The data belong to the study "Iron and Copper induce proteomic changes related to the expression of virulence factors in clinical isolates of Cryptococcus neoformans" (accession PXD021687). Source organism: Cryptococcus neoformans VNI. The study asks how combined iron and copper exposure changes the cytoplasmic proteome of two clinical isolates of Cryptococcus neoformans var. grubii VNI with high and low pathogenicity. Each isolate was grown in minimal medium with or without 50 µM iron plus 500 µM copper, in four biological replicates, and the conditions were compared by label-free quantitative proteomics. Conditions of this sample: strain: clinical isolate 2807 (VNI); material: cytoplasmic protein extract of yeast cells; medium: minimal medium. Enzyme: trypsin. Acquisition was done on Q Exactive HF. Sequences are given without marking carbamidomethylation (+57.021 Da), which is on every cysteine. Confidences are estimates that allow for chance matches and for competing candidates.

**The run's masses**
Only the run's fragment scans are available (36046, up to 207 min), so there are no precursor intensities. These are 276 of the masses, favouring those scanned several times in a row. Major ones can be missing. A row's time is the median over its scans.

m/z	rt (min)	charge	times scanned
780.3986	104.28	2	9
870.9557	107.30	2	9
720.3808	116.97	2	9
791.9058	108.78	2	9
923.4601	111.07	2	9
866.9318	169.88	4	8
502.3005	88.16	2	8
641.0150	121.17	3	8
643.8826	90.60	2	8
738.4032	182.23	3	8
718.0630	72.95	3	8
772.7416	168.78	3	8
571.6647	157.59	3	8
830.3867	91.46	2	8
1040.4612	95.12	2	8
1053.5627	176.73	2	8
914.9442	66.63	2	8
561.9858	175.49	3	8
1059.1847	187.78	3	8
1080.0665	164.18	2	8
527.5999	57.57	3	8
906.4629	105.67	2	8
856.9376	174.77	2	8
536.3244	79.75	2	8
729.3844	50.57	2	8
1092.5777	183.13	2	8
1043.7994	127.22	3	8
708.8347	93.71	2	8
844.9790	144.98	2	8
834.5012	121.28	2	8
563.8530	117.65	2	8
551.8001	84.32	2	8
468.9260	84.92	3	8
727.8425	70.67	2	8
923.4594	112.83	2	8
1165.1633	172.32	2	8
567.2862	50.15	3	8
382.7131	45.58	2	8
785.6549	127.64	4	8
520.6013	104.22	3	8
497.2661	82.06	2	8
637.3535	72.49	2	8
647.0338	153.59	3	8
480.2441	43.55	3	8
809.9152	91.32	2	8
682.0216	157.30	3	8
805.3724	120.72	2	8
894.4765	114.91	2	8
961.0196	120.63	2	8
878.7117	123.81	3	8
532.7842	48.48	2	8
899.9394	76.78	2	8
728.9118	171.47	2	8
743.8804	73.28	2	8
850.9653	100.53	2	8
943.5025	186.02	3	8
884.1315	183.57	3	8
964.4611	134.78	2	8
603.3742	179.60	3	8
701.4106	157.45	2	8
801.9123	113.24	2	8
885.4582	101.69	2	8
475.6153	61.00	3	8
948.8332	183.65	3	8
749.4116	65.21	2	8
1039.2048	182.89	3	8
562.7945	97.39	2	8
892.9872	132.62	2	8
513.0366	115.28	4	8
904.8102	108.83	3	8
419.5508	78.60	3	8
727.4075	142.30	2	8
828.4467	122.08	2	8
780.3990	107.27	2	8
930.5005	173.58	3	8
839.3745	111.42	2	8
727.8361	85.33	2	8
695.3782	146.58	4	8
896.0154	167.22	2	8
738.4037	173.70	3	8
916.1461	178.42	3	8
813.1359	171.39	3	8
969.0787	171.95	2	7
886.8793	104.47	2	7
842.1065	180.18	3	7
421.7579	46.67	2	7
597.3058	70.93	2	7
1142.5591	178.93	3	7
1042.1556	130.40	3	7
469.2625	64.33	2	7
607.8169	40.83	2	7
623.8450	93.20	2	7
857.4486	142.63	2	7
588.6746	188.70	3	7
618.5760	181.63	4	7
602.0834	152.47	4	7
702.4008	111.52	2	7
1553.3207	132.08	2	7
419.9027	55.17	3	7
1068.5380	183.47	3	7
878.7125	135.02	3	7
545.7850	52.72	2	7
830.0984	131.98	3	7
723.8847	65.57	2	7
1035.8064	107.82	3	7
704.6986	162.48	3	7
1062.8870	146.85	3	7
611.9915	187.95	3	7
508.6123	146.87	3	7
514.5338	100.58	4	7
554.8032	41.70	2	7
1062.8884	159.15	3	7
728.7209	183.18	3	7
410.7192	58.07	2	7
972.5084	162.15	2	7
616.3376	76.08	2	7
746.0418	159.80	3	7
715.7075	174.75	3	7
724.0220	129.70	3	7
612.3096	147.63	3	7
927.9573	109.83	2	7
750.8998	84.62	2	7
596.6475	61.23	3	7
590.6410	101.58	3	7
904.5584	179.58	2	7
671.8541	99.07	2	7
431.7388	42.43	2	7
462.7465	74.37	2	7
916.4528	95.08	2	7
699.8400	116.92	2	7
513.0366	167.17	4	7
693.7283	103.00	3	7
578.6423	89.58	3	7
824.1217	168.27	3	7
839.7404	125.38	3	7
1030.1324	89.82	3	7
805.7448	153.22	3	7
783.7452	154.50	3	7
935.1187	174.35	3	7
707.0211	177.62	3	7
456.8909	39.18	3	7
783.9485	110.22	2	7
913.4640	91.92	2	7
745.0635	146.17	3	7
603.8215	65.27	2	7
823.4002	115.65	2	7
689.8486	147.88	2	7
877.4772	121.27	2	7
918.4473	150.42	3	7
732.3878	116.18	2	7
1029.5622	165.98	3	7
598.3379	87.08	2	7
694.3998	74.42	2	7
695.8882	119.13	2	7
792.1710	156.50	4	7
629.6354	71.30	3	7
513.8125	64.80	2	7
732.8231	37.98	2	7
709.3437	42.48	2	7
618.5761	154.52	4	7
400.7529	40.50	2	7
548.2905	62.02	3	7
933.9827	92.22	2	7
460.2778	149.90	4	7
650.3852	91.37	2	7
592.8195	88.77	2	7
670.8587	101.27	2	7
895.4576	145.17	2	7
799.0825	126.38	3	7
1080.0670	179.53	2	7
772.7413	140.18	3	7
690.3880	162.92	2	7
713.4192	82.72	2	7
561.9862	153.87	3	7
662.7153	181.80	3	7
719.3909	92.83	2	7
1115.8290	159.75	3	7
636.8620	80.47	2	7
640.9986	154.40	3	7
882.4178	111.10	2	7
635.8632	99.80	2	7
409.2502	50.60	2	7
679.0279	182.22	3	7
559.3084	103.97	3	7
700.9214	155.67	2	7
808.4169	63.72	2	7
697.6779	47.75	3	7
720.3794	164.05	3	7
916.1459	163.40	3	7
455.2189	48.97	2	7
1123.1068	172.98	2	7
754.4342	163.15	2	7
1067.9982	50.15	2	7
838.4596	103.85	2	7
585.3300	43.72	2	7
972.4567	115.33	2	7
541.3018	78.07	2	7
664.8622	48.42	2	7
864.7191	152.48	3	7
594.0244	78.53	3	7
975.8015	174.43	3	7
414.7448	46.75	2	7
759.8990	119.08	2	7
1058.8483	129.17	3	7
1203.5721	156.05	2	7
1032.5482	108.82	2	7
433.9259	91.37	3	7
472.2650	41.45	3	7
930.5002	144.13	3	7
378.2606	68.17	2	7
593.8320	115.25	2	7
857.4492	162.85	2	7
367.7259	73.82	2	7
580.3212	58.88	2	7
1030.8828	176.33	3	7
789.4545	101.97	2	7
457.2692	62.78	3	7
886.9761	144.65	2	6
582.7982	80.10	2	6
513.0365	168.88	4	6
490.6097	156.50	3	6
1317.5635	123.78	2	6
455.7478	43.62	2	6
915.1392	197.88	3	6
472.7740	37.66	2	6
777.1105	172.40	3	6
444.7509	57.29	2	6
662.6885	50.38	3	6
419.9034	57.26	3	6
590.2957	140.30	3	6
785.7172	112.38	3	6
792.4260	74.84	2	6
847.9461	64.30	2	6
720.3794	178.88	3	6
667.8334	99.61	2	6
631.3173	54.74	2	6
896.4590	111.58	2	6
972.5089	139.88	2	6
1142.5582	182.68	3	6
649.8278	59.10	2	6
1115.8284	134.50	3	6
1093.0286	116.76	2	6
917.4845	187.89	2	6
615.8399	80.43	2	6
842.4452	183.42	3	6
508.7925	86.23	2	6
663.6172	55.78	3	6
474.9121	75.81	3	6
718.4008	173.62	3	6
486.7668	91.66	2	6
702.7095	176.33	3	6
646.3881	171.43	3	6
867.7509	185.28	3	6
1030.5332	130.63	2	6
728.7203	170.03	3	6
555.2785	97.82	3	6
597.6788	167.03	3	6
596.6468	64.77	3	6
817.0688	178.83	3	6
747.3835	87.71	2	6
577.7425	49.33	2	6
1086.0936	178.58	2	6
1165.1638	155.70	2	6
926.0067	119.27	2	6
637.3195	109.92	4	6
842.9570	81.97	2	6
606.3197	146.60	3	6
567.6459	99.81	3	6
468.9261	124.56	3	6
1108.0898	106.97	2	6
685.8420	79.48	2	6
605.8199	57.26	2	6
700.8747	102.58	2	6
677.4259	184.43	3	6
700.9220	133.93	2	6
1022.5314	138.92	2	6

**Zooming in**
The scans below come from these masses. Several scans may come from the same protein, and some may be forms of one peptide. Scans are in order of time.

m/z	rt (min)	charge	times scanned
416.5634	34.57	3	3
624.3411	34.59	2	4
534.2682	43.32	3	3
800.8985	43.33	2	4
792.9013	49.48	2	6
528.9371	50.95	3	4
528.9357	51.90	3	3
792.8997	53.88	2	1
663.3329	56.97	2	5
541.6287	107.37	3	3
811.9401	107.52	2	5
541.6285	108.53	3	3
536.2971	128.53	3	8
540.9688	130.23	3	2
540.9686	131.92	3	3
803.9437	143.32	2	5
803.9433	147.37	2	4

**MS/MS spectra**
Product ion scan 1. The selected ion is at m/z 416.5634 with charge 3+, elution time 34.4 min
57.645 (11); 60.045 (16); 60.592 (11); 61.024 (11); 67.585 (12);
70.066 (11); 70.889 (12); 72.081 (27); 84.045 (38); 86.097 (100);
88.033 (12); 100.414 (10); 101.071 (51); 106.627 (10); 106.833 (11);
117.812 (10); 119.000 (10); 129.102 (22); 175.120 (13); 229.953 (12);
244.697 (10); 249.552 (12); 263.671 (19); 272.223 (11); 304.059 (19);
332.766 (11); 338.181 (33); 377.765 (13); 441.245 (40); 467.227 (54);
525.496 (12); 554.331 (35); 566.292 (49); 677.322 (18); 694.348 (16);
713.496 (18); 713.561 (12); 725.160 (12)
What it could be:
#1 SGKPAIQVEYR (confidence 0.99)
Source protein: Transcriptional coregulator SSA1 (SSA1, J9VZ70)
Fragment assignments:
y(1) 175.120
y(2) 338.181
y(3) 467.227
y(4) 566.292
y(5) 694.348
b(5) 441.245
b(6) 554.331
y(5)-NH3 677.322
a(1) 60.045
immonium P 70.066
immonium V 72.081
immonium E-H2O 84.045
immonium L/I 86.097
immonium Q 101.071

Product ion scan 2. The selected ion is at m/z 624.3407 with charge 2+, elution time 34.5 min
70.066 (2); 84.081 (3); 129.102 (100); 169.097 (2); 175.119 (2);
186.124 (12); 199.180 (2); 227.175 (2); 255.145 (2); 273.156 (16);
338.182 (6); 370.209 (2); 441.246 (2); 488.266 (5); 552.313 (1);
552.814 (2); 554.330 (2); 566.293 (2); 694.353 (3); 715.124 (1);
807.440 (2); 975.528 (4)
The same neutral mass as scan 1, at another charge and at about the same time. Shared peaks include that scan's b(5), b(6), y(1), y(2), y(4) and y(5).
What it could be:
#1 SGKPAIQVEYR (confidence 0.99)
Source protein: Transcriptional coregulator SSA1 (SSA1, J9VZ70)
Fragment assignments:
y(1) 175.119
y(2) 338.182
y(4) 566.293
y(5) 694.353
y(6) 807.440
y(8) 975.528
y(8)^2 488.266
y(9)^2 552.313
b(3) 273.156
b(4) 370.209
b(5) 441.246
b(6) 554.330
b(3)-H2O 255.145
immonium P 70.066
immonium K-NH3 84.081
y(9)^2+i 552.814

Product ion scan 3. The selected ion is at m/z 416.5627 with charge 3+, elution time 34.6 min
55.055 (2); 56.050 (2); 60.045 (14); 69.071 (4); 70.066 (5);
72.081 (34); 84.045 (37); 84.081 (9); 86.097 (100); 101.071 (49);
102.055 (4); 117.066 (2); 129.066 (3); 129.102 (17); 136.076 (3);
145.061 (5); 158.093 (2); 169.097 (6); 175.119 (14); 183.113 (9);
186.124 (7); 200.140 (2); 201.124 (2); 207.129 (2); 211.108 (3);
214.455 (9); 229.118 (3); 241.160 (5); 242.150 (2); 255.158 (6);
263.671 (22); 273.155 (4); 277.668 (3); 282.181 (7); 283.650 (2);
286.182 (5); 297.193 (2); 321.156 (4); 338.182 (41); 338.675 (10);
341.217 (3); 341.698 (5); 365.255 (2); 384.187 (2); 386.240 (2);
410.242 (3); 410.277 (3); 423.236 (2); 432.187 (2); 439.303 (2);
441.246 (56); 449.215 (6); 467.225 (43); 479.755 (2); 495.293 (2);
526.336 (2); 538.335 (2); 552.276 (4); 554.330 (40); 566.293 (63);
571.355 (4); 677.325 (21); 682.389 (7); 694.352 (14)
Same neutral mass as scan 2, at another charge and at about the same time. The peaks in common include scan 2's b(3), b(5), b(6), y(1), y(2), y(4) and y(5).
What it could be:
#1 SGKPAIQVEYR (confidence 0.99)
Source protein: Transcriptional coregulator SSA1 (SSA1, J9VZ70)
Fragment assignments:
y(1) 175.119
y(2) 338.182
y(3) 467.225
y(4) 566.293
y(4)^2 283.650
y(5) 694.352
b(2) 145.061
b(3) 273.155
b(5) 441.246
b(6) 554.330
b(6)^2 277.668
b(7) 682.389
b(7)^2 341.698
y(1)-NH3 158.093
y(2)-NH3 321.156
y(3)-H2O 449.215
y(5)-NH3 677.325
y(5)-H2O^2 338.675
y(8)-NH3^2 479.755
b(5)-H2O 423.236
a(1) 60.045
a(2) 117.066
a(6) 526.336
int PA 169.097
int GK 186.124
int VE-CO 201.124
int VE-H2O 211.108
int VE 229.118
int IQ 242.150
int PAI 282.181
int KPA 297.193
int IQV 341.217
int PAIQ 410.242
int KPAI 410.277
immonium P 70.066
immonium V 72.081
immonium E-H2O 84.045
immonium K-NH3 84.081
immonium L/I 86.097
immonium Q 101.071
immonium E 102.055
immonium Y 136.076

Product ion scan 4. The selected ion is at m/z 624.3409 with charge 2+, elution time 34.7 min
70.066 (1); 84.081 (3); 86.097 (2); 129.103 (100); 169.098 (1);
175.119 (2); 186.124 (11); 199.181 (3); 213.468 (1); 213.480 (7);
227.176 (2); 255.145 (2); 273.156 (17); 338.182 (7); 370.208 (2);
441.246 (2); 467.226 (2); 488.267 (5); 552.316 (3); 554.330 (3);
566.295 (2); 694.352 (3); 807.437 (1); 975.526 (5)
The same precursor as scan 2 and at about the same time. Recurring here: that scan's y(1), y(2), y(4), y(5), y(6), y(8), y(8)^2 and y(9)^2.
What it could be:
#1 SGKPAIQVEYR (confidence 0.99)
Source protein: Transcriptional coregulator SSA1 (SSA1, J9VZ70)
Fragment assignments:
y(1) 175.119
y(2) 338.182
y(3) 467.226
y(4) 566.295
y(5) 694.352
y(6) 807.437
y(8) 975.526
y(8)^2 488.267
y(9)^2 552.316
b(3) 273.156
b(4) 370.208
b(5) 441.246
b(6) 554.330
b(3)-H2O 255.145
immonium P 70.066
immonium K-NH3 84.081
immonium L/I 86.097

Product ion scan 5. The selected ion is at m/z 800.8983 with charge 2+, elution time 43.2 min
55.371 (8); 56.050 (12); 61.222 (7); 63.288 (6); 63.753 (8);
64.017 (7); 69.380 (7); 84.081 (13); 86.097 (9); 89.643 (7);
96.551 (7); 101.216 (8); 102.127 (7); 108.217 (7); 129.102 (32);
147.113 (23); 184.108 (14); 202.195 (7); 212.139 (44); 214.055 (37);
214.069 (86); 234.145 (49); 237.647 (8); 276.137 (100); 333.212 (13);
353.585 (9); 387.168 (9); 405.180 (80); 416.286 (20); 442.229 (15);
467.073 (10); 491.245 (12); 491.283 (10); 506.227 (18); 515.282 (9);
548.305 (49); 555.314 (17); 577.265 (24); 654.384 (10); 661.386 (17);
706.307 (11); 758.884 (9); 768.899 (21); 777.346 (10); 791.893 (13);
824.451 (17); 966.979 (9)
What it could be:
#1 M[Oxidation]KETAEAYLGGTVSK (confidence 0.99)
Source protein: Transcriptional coregulator SSA1 (SSA1, J9VZ70)
Fragment assignments:
y(1) 147.113
y(2) 234.145
y(3) 333.212
y(5) 491.283
y(6) 548.305
y(7) 661.386
y(8) 824.451
b(2) 276.137
b(3) 405.180
b(4) 506.227
b(5) 577.265
b(6) 706.307
b(7) 777.346
y(1)-H2O 129.102
b(2)-CH4SO 212.139
b(3)-H2O 387.168
b(4)-CH4SO 442.229
p-CH4SO^2 768.899
p-H2O^2 791.893
immonium K-NH3 84.081
immonium L/I 86.097

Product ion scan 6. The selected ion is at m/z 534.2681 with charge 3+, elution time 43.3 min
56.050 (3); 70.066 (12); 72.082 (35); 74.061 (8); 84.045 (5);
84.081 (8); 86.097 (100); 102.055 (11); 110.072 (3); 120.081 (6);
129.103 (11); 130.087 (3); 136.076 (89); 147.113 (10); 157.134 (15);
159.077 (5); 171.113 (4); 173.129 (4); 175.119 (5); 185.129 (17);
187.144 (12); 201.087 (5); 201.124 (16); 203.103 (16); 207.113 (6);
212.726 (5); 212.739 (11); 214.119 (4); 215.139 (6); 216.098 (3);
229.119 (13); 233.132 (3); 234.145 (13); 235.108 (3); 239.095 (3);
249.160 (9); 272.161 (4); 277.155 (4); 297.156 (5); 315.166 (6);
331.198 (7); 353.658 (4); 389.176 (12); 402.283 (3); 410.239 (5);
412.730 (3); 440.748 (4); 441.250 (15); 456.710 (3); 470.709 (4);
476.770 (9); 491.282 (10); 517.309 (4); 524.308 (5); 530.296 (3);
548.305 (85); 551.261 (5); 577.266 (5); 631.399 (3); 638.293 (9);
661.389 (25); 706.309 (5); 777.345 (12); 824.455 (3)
Same neutral mass as scan 5, in a different charge state and at about the same time. Shared peaks include scan 5's b(6), b(7), y(1), y(2), y(5), y(6), y(7) and y(8).
What it could be:
#1 M[Oxidation]KETAEAYLGGTVSK (confidence 0.99)
Source protein: Transcriptional coregulator SSA1 (SSA1, J9VZ70)
Fragment assignments:
y(1) 147.113
y(1)^2 74.061
y(2) 234.145
y(5) 491.282
y(6) 548.305
y(7) 661.389
y(7)^2 331.198
y(8) 824.455
y(8)^2 412.730
b(5) 577.266
b(6) 706.309
b(6)^2 353.658
b(7) 777.345
b(7)^2 389.176
b(8)^2 470.709
y(1)-H2O 129.103
y(1)-NH3 130.087
y(6)-H2O 530.296
int GT 159.077
int LG 171.113
int TV-CO 173.129
int AE 201.087
int TV 201.124
int AY-CO 207.113
int GGT 216.098
int AY 235.108
int YL-CO 249.160
int YL 277.155
int GGTV 315.166
immonium V 72.082
immonium E-H2O 84.045
immonium K-NH3 84.081
immonium L/I 86.097
immonium E 102.055
immonium Y 136.076

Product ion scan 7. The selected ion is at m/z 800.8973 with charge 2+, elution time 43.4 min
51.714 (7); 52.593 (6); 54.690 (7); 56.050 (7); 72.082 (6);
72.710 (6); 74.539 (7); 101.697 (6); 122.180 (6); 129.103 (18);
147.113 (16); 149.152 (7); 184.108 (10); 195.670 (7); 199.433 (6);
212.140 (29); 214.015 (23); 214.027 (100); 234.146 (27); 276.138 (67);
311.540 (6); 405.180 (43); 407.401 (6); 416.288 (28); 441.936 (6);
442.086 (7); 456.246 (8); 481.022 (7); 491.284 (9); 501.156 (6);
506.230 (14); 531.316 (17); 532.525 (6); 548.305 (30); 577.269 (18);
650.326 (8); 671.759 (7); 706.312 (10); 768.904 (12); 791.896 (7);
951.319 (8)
Same precursor as scan 5 and at about the same time. Recurring here: scan 5's b(3), b(4), b(5), b(6), y(1), y(2), y(5) and y(6).
What it could be:
#1 M[Oxidation]KETAEAYLGGTVSK (confidence 0.99)
Source protein: Transcriptional coregulator SSA1 (SSA1, J9VZ70)
Fragment assignments:
y(1) 147.113
y(2) 234.146
y(5) 491.284
y(6) 548.305
b(2) 276.138
b(3) 405.180
b(4) 506.230
b(5) 577.269
b(6) 706.312
y(1)-H2O 129.103
b(2)-CH4SO 212.140
p-CH4SO^2 768.904
p-H2O^2 791.896
immonium V 72.082

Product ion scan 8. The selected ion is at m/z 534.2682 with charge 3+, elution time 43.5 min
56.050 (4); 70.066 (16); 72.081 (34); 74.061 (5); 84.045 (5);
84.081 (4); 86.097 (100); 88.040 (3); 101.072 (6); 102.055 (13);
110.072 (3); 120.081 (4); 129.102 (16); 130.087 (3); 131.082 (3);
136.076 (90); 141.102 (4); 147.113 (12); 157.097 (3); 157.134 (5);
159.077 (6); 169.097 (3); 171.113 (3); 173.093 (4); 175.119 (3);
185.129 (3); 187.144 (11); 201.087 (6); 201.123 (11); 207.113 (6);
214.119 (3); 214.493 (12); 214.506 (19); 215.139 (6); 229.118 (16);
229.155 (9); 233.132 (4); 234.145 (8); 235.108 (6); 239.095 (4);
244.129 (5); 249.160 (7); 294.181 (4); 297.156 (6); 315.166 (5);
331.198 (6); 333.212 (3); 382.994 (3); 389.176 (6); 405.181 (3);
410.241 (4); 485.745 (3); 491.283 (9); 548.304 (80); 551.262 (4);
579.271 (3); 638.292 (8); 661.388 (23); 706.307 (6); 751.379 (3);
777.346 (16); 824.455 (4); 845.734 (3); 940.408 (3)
The same precursor as scan 6 and at about the same time. Recurring here: that scan's y(1), y(1)^2, y(2), y(5), y(6), y(7), y(7)^2 and y(8).
What it could be:
#1 M[Oxidation]KETAEAYLGGTVSK (confidence 0.99)
Source protein: Transcriptional coregulator SSA1 (SSA1, J9VZ70)
Fragment assignments:
y(1) 147.113
y(1)^2 74.061
y(2) 234.145
y(3) 333.212
y(5) 491.283
y(6) 548.304
y(7) 661.388
y(7)^2 331.198
y(8) 824.455
b(3) 405.181
b(6) 706.307
b(7) 777.346
b(7)^2 389.176
b(8) 940.408
y(1)-H2O 129.102
y(1)-NH3 130.087
int GT-CO 131.082
int GT 159.077
int LG 171.113
int TA 173.093
int AE 201.087
int TV 201.123
int AY-CO 207.113
int AY 235.108
int GGTV 315.166
immonium V 72.081
immonium E-H2O 84.045
immonium K-NH3 84.081
immonium L/I 86.097
immonium E 102.055
immonium Y 136.076

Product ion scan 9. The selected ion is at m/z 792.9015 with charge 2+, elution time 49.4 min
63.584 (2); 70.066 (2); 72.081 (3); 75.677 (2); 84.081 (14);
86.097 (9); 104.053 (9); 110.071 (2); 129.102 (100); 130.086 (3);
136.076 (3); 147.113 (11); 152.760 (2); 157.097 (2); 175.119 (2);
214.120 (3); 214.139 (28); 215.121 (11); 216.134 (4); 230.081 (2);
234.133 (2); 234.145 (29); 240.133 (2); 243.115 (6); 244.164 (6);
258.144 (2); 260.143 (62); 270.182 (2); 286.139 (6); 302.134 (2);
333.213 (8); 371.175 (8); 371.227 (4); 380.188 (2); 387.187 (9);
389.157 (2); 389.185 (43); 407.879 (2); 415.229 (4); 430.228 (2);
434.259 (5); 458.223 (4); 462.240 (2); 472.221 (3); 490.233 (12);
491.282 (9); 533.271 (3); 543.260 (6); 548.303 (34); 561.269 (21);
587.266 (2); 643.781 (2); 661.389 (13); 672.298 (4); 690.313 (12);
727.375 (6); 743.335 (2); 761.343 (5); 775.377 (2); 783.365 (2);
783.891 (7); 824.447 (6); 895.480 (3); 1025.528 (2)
Compared with scan 7, the neutral mass is about 15.99 Da lighter. Recurring here: that scan's y(1), y(2), y(5) and y(6). Shifted by that mass: that scan's b(2) to 260.143, b(3) to 389.185, b(4) to 490.233, b(5) to 561.269, b(6) to 690.313.
What it could be:
#1 MKETAEAYLGGTVSK (confidence 0.99)
Source protein: Transcriptional coregulator SSA1 (SSA1, J9VZ70)
Fragment assignments:
y(1) 147.113
y(2) 234.145
y(3) 333.213
y(4) 434.259
y(5) 491.282
y(6) 548.303
y(7) 661.389
y(8) 824.447
y(9) 895.480
y(14)^2 727.375
b(2) 260.143
b(3) 389.185
b(4) 490.233
b(5) 561.269
b(6) 690.313
b(7) 761.343
y(1)-H2O 129.102
y(1)-NH3 130.086
y(2)-H2O 216.134
b(2)-NH3 243.115
b(3)-H2O 371.175
b(4)-H2O 472.221
b(5)-H2O 543.260
b(6)-H2O 672.298
b(7)-H2O 743.335
a(4) 462.240
a(5) 533.271
p-H2O^2 783.891
int KE-H2O 240.133
int KE 258.144
int ETA 302.134
int KETA 430.228
immonium V 72.081
immonium K-NH3 84.081
immonium L/I 86.097
immonium M 104.053
immonium Y 136.076

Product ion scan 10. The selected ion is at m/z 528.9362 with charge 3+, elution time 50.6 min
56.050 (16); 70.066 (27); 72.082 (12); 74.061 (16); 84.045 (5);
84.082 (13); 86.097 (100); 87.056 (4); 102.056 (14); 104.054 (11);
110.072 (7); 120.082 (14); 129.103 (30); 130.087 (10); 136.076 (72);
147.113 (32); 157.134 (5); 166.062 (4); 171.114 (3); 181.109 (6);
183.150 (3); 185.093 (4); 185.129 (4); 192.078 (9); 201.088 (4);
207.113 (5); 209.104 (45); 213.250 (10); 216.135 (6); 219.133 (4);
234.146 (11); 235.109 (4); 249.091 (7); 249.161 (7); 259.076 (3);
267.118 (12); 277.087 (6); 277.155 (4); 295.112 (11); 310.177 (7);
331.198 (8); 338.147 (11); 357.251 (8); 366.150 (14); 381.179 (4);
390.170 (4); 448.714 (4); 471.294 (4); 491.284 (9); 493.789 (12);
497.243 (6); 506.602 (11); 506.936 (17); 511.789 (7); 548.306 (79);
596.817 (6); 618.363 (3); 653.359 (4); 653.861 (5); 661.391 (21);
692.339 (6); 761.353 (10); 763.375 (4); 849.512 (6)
The same neutral mass as scan 9, in a different charge state. Recurring here: that scan's b(7), y(1), y(2), y(5), y(6) and y(7).
What it could be:
#1 MKETAEAYLGGTVSK (confidence 0.90)
Source protein: Transcriptional coregulator SSA1 (SSA1, J9VZ70)
Fragment assignments:
y(1) 147.113
y(1)^2 74.061
y(2) 234.146
y(5) 491.284
y(6) 548.306
y(7) 661.391
y(7)^2 331.198
b(7) 761.353
b(7)^2 381.179
y(1)-H2O 129.103
y(1)-NH3 130.087
y(2)-H2O 216.135
int LG 171.114
int AE 201.088
int AY-CO 207.113
int AY 235.109
int YL-CO 249.161
int YL 277.155
immonium V 72.082
immonium E-H2O 84.045
immonium K-NH3 84.082
immonium L/I 86.097
immonium E 102.056
immonium M 104.054
immonium Y 136.076

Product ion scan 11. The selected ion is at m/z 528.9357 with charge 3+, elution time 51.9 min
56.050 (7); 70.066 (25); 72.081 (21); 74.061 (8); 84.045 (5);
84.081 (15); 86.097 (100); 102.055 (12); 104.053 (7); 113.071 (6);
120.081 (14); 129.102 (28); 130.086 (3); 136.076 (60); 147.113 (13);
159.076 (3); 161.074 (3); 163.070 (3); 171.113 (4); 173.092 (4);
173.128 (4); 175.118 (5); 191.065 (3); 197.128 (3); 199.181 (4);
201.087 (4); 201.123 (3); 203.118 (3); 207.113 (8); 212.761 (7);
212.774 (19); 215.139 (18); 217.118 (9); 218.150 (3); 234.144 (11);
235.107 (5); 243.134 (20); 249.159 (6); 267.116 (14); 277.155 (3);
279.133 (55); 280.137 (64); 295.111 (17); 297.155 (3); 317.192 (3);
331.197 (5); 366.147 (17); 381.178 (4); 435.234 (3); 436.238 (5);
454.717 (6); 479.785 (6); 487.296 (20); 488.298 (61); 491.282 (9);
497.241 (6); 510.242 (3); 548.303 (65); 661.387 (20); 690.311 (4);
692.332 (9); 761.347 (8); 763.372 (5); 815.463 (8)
Same precursor as scan 10. Shared peaks include scan 10's b(7)^2, y(1), y(1)^2, y(2), y(5), y(6), y(7) and y(7)^2.
What it could be:
#1 MKETAEAYLGGTVSK (confidence 0.99)
Source protein: Transcriptional coregulator SSA1 (SSA1, J9VZ70)
Fragment assignments:
y(1) 147.113
y(1)^2 74.061
y(2) 234.144
y(5) 491.282
y(6) 548.303
y(7) 661.387
y(7)^2 331.197
b(6) 690.311
b(7) 761.347
b(7)^2 381.178
y(1)-H2O 129.102
y(1)-NH3 130.086
y(2)-NH3 217.118
b(9)-H2O^2 510.242
immonium V 72.081
immonium E-H2O 84.045
immonium K-NH3 84.081
immonium L/I 86.097
immonium E 102.055
immonium M 104.053
immonium Y 136.076

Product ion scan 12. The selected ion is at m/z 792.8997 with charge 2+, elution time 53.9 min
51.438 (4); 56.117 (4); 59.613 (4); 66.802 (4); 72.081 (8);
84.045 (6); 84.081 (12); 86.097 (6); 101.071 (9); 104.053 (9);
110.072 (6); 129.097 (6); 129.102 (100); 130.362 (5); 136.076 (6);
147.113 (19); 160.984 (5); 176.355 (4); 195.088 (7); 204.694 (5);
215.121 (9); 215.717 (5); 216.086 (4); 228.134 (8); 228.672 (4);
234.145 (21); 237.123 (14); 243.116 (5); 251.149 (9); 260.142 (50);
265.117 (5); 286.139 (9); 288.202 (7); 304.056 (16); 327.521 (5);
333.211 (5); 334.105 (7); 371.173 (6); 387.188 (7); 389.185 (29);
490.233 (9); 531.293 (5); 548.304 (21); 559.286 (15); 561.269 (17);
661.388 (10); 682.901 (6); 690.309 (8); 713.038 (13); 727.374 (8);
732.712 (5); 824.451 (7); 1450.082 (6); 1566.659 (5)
Same neutral mass as scan 11, in a different charge state, but 2 min later. Recurring here: scan 11's b(6), y(1), y(2), y(6) and y(7).
What it could be:
#1 MKETAEAYLGGTVSK (confidence 0.99)
Source protein: Transcriptional coregulator SSA1 (SSA1, J9VZ70)
Fragment assignments:
y(1) 147.113
y(2) 234.145
y(3) 333.211
y(6) 548.304
y(7) 661.388
y(8) 824.451
y(14)^2 727.374
b(2) 260.142
b(3) 389.185
b(4) 490.233
b(5) 561.269
b(6) 690.309
y(1)-H2O 129.102
b(2)-NH3 243.116
b(3)-H2O 371.173
int LGG 228.134
immonium V 72.081
immonium E-H2O 84.045
immonium K-NH3 84.081
immonium L/I 86.097
immonium M 104.053
immonium Y 136.076

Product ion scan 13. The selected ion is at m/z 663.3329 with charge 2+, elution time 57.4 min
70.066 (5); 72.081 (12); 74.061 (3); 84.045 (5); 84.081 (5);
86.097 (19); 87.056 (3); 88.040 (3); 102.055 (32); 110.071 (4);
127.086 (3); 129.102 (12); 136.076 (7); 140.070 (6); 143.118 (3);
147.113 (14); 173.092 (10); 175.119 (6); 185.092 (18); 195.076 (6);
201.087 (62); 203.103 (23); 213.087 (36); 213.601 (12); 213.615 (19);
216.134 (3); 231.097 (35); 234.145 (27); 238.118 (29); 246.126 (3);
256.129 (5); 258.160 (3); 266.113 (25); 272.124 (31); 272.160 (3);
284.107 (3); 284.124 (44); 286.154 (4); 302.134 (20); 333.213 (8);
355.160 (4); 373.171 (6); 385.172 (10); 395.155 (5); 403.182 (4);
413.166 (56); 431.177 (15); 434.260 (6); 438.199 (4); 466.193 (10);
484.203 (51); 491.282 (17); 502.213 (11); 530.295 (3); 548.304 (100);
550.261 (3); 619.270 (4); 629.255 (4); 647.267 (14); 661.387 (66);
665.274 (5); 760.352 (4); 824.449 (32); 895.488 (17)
Relative to scan 12, this peptide measures about 259.13 Da lighter. Shared peaks include that scan's y(1), y(2), y(3), y(6), y(7) and y(8). Shifted by that mass: scan 12's b(4) to 231.097 (b(2) here), b(5) to 302.134 (b(3) here), b(6) to 431.177 (b(4) here).
What it could be:
#1 ETAEAYLGGTVSK (confidence 0.99)
Source protein: Transcriptional coregulator SSA1 (SSA1, J9VZ70)
Fragment assignments:
y(1) 147.113
y(2) 234.145
y(3) 333.213
y(4) 434.260
y(5) 491.282
y(6) 548.304
y(7) 661.387
y(8) 824.449
y(9) 895.488
b(2) 231.097
b(3) 302.134
b(4) 431.177
b(5) 502.213
b(6) 665.274
y(1)-H2O 129.102
y(2)-H2O 216.134
y(6)-H2O 530.295
b(2)-H2O 213.087
b(3)-H2O 284.124
b(4)-H2O 413.166
b(5)-H2O 484.203
b(6)-H2O 647.267
b(7)-H2O 760.352
a(1) 102.055
a(2) 203.103
a(4) 403.182
int TA 173.092
int AE 201.087
int AEA 272.124
int TAEA 373.171
immonium V 72.081
immonium T 74.061
immonium E-H2O 84.045
immonium K-NH3 84.081
immonium L/I 86.097
immonium Y 136.076

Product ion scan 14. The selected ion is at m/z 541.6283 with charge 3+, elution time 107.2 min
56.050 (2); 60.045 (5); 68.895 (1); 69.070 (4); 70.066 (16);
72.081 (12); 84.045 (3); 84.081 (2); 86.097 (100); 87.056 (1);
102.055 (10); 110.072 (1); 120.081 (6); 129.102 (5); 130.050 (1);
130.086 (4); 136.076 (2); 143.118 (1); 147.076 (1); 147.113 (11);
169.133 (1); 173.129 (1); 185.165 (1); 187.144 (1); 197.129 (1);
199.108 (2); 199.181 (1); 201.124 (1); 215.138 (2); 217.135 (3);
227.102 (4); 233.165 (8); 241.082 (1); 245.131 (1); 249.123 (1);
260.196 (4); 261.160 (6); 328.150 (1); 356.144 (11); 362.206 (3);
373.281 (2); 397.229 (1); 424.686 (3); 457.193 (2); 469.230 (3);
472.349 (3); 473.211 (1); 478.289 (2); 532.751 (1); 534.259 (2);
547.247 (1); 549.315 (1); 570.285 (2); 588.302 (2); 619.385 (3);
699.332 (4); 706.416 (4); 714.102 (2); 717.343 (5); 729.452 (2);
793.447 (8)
What it could be:
#1 IFTPEEISSM[Oxidation]VLIK (confidence 0.99)
Source protein: Transcriptional coregulator SSA1 (SSA1, J9VZ70)
Fragment assignments:
y(1) 147.113
y(2) 260.196
y(3) 373.281
y(3)^2 187.144
y(4) 472.349
y(5) 619.385
y(6) 706.416
y(7) 793.447
y(7)^2 397.229
b(2) 261.160
b(3) 362.206
b(5) 588.302
b(6) 717.343
y(1)-H2O 129.102
y(1)-NH3 130.086
y(7)-CH4SO 729.452
b(5)-H2O 570.285
b(6)-H2O 699.332
a(2) 233.165
int IS-CO 173.129
int TP 199.108
int IS 201.124
int PE 227.102
int FT 249.123
int TPE 328.150
int PEE 356.144
int TPEE 457.193
int PEEI 469.230
immonium S 60.045
immonium P 70.066
immonium V 72.081
immonium E-H2O 84.045
immonium K-NH3 84.081
immonium L/I 86.097
immonium E 102.055
immonium F 120.081

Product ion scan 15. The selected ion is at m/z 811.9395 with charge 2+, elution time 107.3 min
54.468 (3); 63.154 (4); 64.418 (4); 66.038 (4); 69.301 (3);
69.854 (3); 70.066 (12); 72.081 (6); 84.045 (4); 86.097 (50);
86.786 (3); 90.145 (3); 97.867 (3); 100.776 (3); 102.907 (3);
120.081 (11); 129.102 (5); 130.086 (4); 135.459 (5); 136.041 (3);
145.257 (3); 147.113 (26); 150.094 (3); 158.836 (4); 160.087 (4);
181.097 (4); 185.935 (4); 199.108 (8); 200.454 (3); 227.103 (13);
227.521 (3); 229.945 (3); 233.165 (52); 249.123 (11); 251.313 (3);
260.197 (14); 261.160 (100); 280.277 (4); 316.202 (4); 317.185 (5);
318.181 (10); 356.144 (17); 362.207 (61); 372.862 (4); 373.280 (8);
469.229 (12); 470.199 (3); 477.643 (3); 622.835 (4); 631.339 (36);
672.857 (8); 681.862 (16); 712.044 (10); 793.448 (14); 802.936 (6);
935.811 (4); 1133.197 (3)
The same neutral mass as scan 14, at another charge and at about the same time. The peaks in common include scan 14's b(2), b(3), y(1), y(2), y(3) and y(7).
What it could be:
#1 IFTPEEISSM[Oxidation]VLIK (confidence 0.90)
Source protein: Transcriptional coregulator SSA1 (SSA1, J9VZ70)
Fragment assignments:
y(1) 147.113
y(2) 260.197
y(3) 373.280
y(7) 793.448
y(11)^2 631.339
y(12)^2 681.862
b(2) 261.160
b(3) 362.207
y(1)-H2O 129.102
y(1)-NH3 130.086
y(12)-H2O^2 672.857
a(2) 233.165
p-H2O^2 802.936
int TP-H2O 181.097
int TP 199.108
int PE 227.103
int FT 249.123
int PEE 356.144
int PEEI 469.229
immonium P 70.066
immonium V 72.081
immonium E-H2O 84.045
immonium L/I 86.097
immonium F 120.081

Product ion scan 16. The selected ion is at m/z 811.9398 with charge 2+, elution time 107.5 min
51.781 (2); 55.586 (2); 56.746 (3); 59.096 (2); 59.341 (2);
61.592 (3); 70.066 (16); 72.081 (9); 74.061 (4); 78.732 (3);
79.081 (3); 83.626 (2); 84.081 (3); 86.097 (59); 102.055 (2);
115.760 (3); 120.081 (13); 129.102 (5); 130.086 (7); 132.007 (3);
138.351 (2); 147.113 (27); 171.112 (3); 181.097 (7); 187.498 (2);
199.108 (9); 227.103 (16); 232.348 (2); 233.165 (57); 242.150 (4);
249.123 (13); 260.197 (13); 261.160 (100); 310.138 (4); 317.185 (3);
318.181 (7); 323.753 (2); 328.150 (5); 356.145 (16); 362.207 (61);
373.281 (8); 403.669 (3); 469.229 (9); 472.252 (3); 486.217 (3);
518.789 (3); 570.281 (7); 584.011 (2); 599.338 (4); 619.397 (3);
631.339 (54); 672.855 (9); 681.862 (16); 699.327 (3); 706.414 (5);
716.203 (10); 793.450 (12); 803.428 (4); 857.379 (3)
The same precursor as scan 15 and at about the same time. Shared peaks include scan 15's b(2), b(3), y(1), y(2), y(3), y(7), y(11)^2 and y(12)^2.
What it could be:
#1 IFTPEEISSM[Oxidation]VLIK (confidence 0.99)
Source protein: Transcriptional coregulator SSA1 (SSA1, J9VZ70)
Fragment assignments:
y(1) 147.113
y(2) 260.197
y(3) 373.281
y(6) 706.414
y(7) 793.450
y(11)^2 631.339
y(12)^2 681.862
b(2) 261.160
b(3) 362.207
y(1)-H2O 129.102
y(1)-NH3 130.086
y(11)-CH4SO^2 599.338
y(12)-H2O^2 672.855
a(2) 233.165
p-NH3^2 803.428
int TP-CO 171.112
int TP-H2O 181.097
int TP 199.108
int PE 227.103
int FT 249.123
int TPE-H2O 310.138
int TPE 328.150
int PEE 356.145
int PEEI 469.229
immonium P 70.066
immonium V 72.081
immonium T 74.061
immonium K-NH3 84.081
immonium L/I 86.097
immonium E 102.055
immonium F 120.081

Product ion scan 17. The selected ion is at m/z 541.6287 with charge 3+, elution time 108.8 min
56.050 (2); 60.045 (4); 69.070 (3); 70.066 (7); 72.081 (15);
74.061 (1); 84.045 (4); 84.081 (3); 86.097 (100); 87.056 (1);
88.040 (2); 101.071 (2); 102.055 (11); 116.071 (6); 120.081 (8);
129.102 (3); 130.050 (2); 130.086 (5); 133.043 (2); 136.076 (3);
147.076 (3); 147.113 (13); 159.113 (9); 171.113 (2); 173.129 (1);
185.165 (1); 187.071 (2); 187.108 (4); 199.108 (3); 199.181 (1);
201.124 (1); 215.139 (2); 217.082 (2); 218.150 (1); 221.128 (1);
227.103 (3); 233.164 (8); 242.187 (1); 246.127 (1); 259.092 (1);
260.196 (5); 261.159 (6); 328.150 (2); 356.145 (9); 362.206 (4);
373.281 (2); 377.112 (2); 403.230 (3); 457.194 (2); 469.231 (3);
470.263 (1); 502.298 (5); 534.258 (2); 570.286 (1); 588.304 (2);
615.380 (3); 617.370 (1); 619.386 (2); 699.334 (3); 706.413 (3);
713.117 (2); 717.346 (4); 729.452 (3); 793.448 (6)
Same neutral mass as scan 15, in a different charge state. Recurring here: scan 15's b(2), b(3), y(1), y(2), y(3) and y(7).
What it could be:
#1 IFTPEEISSM[Oxidation]VLIK (confidence 0.99)
Source protein: Transcriptional coregulator SSA1 (SSA1, J9VZ70)
Fragment assignments:
y(1) 147.113
y(1)^2 74.061
y(2) 260.196
y(3) 373.281
y(5) 619.386
y(6) 706.413
y(7) 793.448
b(2) 261.159
b(3) 362.206
b(5) 588.304
b(6) 717.346
y(1)-H2O 129.102
y(1)-NH3 130.086
y(2)-H2O 242.187
y(7)-CH4SO 729.452
b(5)-H2O 570.286
b(6)-H2O 699.334
a(2) 233.164
int TP-CO 171.113
int IS-CO 173.129
int TP 199.108
int IS 201.124
int PE 227.103
int EE 259.092
int TPE 328.150
int PEE 356.145
int TPEE 457.194
int PEEI 469.231
immonium S 60.045
immonium P 70.066
immonium V 72.081
immonium E-H2O 84.045
immonium K-NH3 84.081
immonium L/I 86.097
immonium E 102.055
immonium F 120.081

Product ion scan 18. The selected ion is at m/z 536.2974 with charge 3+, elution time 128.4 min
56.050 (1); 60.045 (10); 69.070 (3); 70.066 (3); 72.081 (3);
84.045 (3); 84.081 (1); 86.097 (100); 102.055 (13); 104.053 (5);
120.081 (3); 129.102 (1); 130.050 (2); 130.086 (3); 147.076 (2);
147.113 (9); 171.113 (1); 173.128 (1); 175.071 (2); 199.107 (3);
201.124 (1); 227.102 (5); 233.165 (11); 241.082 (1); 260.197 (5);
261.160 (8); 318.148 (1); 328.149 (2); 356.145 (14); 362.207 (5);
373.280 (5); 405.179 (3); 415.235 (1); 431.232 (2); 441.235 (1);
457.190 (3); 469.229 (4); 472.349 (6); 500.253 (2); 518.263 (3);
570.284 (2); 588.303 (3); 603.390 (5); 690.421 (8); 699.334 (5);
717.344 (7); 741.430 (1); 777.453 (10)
Relative to scan 14, this peptide measures about 15.99 Da lighter. Shared peaks include that scan's b(2), b(3), b(5), b(6), y(1), y(2), y(3) and y(4). Moved by the same mass: that scan's y(5) to 603.390, y(6) to 690.421, y(7) to 777.453.
What it could be:
#1 IFTPEEISSMVLIK (confidence 0.99)
Source protein: Transcriptional coregulator SSA1 (SSA1, J9VZ70)
Fragment assignments:
y(1) 147.113
y(2) 260.197
y(3) 373.280
y(4) 472.349
y(5) 603.390
y(6) 690.421
y(7) 777.453
b(2) 261.160
b(3) 362.207
b(5) 588.303
b(6) 717.344
y(1)-H2O 129.102
y(1)-NH3 130.086
b(6)-H2O 699.334
a(2) 233.165
int SS-CO 147.076
int TP-CO 171.113
int IS-CO 173.128
int SS 175.071
int TP 199.107
int IS 201.124
int PE 227.102
int SMV 318.148
int TPE 328.149
int PEE 356.145
int SSMV 405.179
int SMVL 431.232
int TPEE 457.190
int PEEI 469.229
immonium S 60.045
immonium P 70.066
immonium V 72.081
immonium E-H2O 84.045
immonium K-NH3 84.081
immonium L/I 86.097
immonium E 102.055
immonium M 104.053
immonium F 120.081

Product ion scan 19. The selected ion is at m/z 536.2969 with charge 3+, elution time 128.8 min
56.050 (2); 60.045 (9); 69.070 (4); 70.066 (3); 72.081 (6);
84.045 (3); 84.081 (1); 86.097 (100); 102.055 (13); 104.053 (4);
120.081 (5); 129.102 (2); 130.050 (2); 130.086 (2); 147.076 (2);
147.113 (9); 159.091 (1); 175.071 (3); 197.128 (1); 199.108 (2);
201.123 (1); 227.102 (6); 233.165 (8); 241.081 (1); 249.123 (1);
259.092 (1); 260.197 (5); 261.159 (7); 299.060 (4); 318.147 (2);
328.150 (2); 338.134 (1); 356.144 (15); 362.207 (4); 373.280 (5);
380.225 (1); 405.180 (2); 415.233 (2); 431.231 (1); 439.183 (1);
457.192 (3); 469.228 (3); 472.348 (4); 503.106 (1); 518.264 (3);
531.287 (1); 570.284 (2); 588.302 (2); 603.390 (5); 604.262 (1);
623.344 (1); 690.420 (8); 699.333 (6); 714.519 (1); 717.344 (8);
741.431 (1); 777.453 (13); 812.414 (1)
Same precursor as scan 18 and at about the same time. Shared peaks include that scan's b(6), y(1), y(2), y(3), y(4), y(5), y(6) and y(7).
What it could be:
#1 IFTPEEISSMVLIK (confidence 0.99)
Source protein: Transcriptional coregulator SSA1 (SSA1, J9VZ70)
Fragment assignments:
y(1) 147.113
y(2) 260.197
y(3) 373.280
y(4) 472.348
y(5) 603.390
y(6) 690.420
y(7) 777.453
y(11)^2 623.344
b(2) 261.159
b(3) 362.207
b(5) 588.302
b(6) 717.344
y(1)-H2O 129.102
y(1)-NH3 130.086
y(7)-H2O^2 380.225
b(6)-H2O 699.333
b(7)-H2O 812.414
a(2) 233.165
int SS-CO 147.076
int SS 175.071
int TP 199.108
int IS 201.123
int PE 227.102
int EE-H2O 241.081
int FT 249.123
int EE 259.092
int SMV 318.147
int TPE 328.150
int PEE-H2O 338.134
int PEE 356.144
int SSMV 405.180
int SMVL 431.231
int TPEE 457.192
int PEEI 469.228
immonium S 60.045
immonium P 70.066
immonium V 72.081
immonium E-H2O 84.045
immonium K-NH3 84.081
immonium L/I 86.097
immonium E 102.055
immonium M 104.053
immonium F 120.081

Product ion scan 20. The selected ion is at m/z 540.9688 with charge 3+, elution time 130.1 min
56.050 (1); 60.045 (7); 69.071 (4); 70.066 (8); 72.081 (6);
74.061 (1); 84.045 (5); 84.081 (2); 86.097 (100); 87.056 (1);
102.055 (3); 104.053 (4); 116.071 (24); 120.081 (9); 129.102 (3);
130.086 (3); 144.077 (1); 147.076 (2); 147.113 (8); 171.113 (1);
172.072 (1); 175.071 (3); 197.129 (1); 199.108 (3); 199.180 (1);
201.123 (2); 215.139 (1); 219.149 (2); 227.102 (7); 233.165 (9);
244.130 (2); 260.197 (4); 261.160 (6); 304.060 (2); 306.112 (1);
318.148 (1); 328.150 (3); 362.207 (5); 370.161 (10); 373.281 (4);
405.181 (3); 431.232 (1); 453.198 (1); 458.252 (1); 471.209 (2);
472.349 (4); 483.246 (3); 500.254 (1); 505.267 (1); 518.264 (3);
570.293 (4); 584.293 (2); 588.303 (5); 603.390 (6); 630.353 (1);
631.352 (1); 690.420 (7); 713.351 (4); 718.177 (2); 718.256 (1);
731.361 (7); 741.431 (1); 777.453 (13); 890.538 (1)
Against scan 18, this peptide measures about 14.01 Da heavier. Shared peaks include that scan's b(5), y(1), y(2), y(3), y(4), y(5), y(6) and y(7). Shifted by that mass: that scan's b(6) to 731.361.
What it could be:
#1 IFTPEE[Methyl]ISSMVLIK (confidence 0.85)
Source protein: Transcriptional coregulator SSA1 (SSA1, J9VZ70)
Fragment assignments:
y(1) 147.113
y(1)^2 74.061
y(2) 260.197
y(3) 373.281
y(4) 472.349
y(5) 603.390
y(6) 690.420
y(7) 777.453
y(8) 890.538
y(11)^2 630.353
b(2) 261.160
b(3) 362.207
b(5) 588.303
b(6) 731.361
y(1)-H2O 129.102
y(1)-NH3 130.086
b(5)-H2O 570.293
b(6)-H2O 713.351
a(2) 233.165
int SS-CO 147.076
int TP-CO 171.113
int SS 175.071
int TP 199.108
int IS 201.123
int PE 227.102
int SSM 306.112
int SMV 318.148
int TPE 328.150
int PEE[Methyl] 370.161
int SSMV 405.181
int SMVL 431.232
int TPEE[Methyl] 471.209
int PEE[Methyl]I 483.246
immonium S 60.045
immonium P 70.066
immonium V 72.081
immonium E-H2O 84.045
immonium K-NH3 84.081
immonium L/I 86.097
immonium E 102.055
immonium M 104.053
immonium F 120.081

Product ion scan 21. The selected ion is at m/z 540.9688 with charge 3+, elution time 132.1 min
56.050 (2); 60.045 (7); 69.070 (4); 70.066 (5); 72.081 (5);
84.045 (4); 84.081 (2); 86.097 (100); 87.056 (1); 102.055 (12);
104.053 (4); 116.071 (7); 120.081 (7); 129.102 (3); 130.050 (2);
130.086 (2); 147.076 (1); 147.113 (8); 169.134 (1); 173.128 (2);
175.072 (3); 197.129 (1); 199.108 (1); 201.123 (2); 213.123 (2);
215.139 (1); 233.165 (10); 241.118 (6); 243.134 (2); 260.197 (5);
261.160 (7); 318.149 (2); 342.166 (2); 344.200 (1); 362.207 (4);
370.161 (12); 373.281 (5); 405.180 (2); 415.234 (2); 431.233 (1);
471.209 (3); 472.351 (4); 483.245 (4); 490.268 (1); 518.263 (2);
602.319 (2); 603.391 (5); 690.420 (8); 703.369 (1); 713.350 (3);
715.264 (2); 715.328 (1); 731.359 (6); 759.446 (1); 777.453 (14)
The same precursor as scan 20, but 2 min later. A modification may sit on another residue here, which would move the fragments between the two sites. The peaks in common include that scan's b(6), y(1), y(2), y(3), y(4), y(5), y(6) and y(7).
What it could be:
#1 IFTPE[Methyl]EISSMVLIK (confidence 0.75)
#2 IFTPEE[Methyl]ISSMVLIK (confidence 0.10)
Source protein: Transcriptional coregulator SSA1 (SSA1, J9VZ70)
Fragment assignments (first sequence):
y(1) 147.113
y(2) 260.197
y(3) 373.281
y(4) 472.351
y(5) 603.391
y(6) 690.420
y(7) 777.453
b(2) 261.160
b(3) 362.207
b(5) 602.319
b(6) 731.359
y(1)-H2O 129.102
y(1)-NH3 130.086
y(7)-H2O 759.446
b(3)-H2O 344.200
b(6)-H2O 713.350
a(2) 233.165
a(6) 703.369
int SS-CO 147.076
int IS-CO 173.128
int SS 175.072
int TP 199.108
int IS 201.123
int PE[Methyl]-CO 213.123
int EI-CO 215.139
int PE[Methyl] 241.118
int EI 243.134
int SMV 318.149
int TPE[Methyl] 342.166
int PE[Methyl]E 370.161
int SSMV 405.180
int SMVL 431.233
int TPE[Methyl]E 471.209
int PE[Methyl]EI 483.245
immonium S 60.045
immonium P 70.066
immonium V 72.081
immonium E-H2O 84.045
immonium K-NH3 84.081
immonium L/I 86.097
immonium E 102.055
immonium M 104.053
immonium F 120.081

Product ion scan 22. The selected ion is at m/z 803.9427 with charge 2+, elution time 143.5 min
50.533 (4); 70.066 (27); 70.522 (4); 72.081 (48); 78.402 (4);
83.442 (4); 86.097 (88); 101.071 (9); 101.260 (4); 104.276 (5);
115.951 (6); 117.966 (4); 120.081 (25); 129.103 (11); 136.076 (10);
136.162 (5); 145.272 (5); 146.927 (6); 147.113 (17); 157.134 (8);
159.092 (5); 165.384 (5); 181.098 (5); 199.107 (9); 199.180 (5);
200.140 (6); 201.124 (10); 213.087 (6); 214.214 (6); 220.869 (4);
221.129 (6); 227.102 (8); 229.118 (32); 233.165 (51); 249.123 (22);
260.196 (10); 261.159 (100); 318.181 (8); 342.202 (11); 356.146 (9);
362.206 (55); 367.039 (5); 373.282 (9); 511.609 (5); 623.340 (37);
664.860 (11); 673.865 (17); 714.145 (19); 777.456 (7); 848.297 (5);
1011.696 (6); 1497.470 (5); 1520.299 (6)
Same neutral mass as scan 18, at another charge, but 15 min later. Recurring here: that scan's b(2), b(3), y(1), y(2), y(3) and y(7).
What it could be:
#1 IFTPEEISSMVLIK (confidence 0.90)
Source protein: Transcriptional coregulator SSA1 (SSA1, J9VZ70)
Fragment assignments:
y(1) 147.113
y(2) 260.196
y(3) 373.282
y(7) 777.456
y(11)^2 623.340
y(12)^2 673.865
b(2) 261.159
b(3) 362.206
y(1)-H2O 129.103
y(12)-H2O^2 664.860
a(2) 233.165
int TP-H2O 181.098
int TP 199.107
int IS 201.124
int FT-CO 221.129
int PE 227.102
int FT 249.123
int PEE 356.146
immonium P 70.066
immonium V 72.081
immonium L/I 86.097
immonium F 120.081

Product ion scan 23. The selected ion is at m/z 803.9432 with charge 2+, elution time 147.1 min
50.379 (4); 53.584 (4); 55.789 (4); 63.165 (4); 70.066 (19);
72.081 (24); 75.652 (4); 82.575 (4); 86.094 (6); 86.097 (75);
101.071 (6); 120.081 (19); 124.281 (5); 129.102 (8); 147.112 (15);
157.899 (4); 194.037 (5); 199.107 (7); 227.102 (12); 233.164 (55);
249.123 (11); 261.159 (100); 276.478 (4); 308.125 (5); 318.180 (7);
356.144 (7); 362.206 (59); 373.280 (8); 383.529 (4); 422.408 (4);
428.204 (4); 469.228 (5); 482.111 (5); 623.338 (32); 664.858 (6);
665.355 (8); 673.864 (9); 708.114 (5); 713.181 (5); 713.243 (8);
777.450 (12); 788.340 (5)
The same precursor as scan 22, but 4 min later. Shared peaks include that scan's b(2), b(3), y(1), y(3), y(7), y(11)^2 and y(12)^2.
What it could be:
#1 IFTPEEISSMVLIK (confidence 0.90)
Source protein: Transcriptional coregulator SSA1 (SSA1, J9VZ70)
Fragment assignments:
y(1) 147.112
y(3) 373.280
y(7) 777.450
y(11)^2 623.338
y(12)^2 673.864
b(2) 261.159
b(3) 362.206
y(1)-H2O 129.102
y(12)-H2O^2 664.858
y(12)-NH3^2 665.355
a(2) 233.164
int TP 199.107
int PE 227.102
int FT 249.123
int PEE 356.144
int PEEI 469.228
immonium P 70.066
immonium V 72.081
immonium L/I 86.097
immonium F 120.081

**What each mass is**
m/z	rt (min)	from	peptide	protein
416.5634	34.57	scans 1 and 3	SGKPAIQVEYR	SSA1
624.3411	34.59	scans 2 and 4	SGKPAIQVEYR	SSA1
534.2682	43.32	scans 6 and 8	M[Oxidation]KETAEAYLGGTVSK	SSA1
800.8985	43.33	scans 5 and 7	M[Oxidation]KETAEAYLGGTVSK	SSA1
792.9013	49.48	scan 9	MKETAEAYLGGTVSK	SSA1
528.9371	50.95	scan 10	MKETAEAYLGGTVSK	SSA1
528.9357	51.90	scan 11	MKETAEAYLGGTVSK	SSA1
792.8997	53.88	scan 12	MKETAEAYLGGTVSK	SSA1
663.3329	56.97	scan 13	ETAEAYLGGTVSK	SSA1
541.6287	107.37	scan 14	IFTPEEISSM[Oxidation]VLIK	SSA1
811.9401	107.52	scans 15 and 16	IFTPEEISSM[Oxidation]VLIK	SSA1
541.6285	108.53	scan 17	IFTPEEISSM[Oxidation]VLIK	SSA1
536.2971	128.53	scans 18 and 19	IFTPEEISSMVLIK	SSA1
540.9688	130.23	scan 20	IFTPEE[Methyl]ISSMVLIK	SSA1
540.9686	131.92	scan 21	IFTPE[Methyl]EISSMVLIK (site uncertain)	SSA1
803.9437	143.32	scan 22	IFTPEEISSMVLIK	SSA1
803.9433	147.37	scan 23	IFTPEEISSMVLIK	SSA1

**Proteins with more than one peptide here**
- Scans 1, 2, 3, 4, 5, 6, 7, 8, 9, 10, 11, 12, 13, 14, 15, 16, 17, 18, 19, 20, 21, 22 and 23: 4 peptides of Transcriptional coregulator SSA1 (SSA1, J9VZ70). These scans cover residues 96-106 and 111-139 of its 643 residues.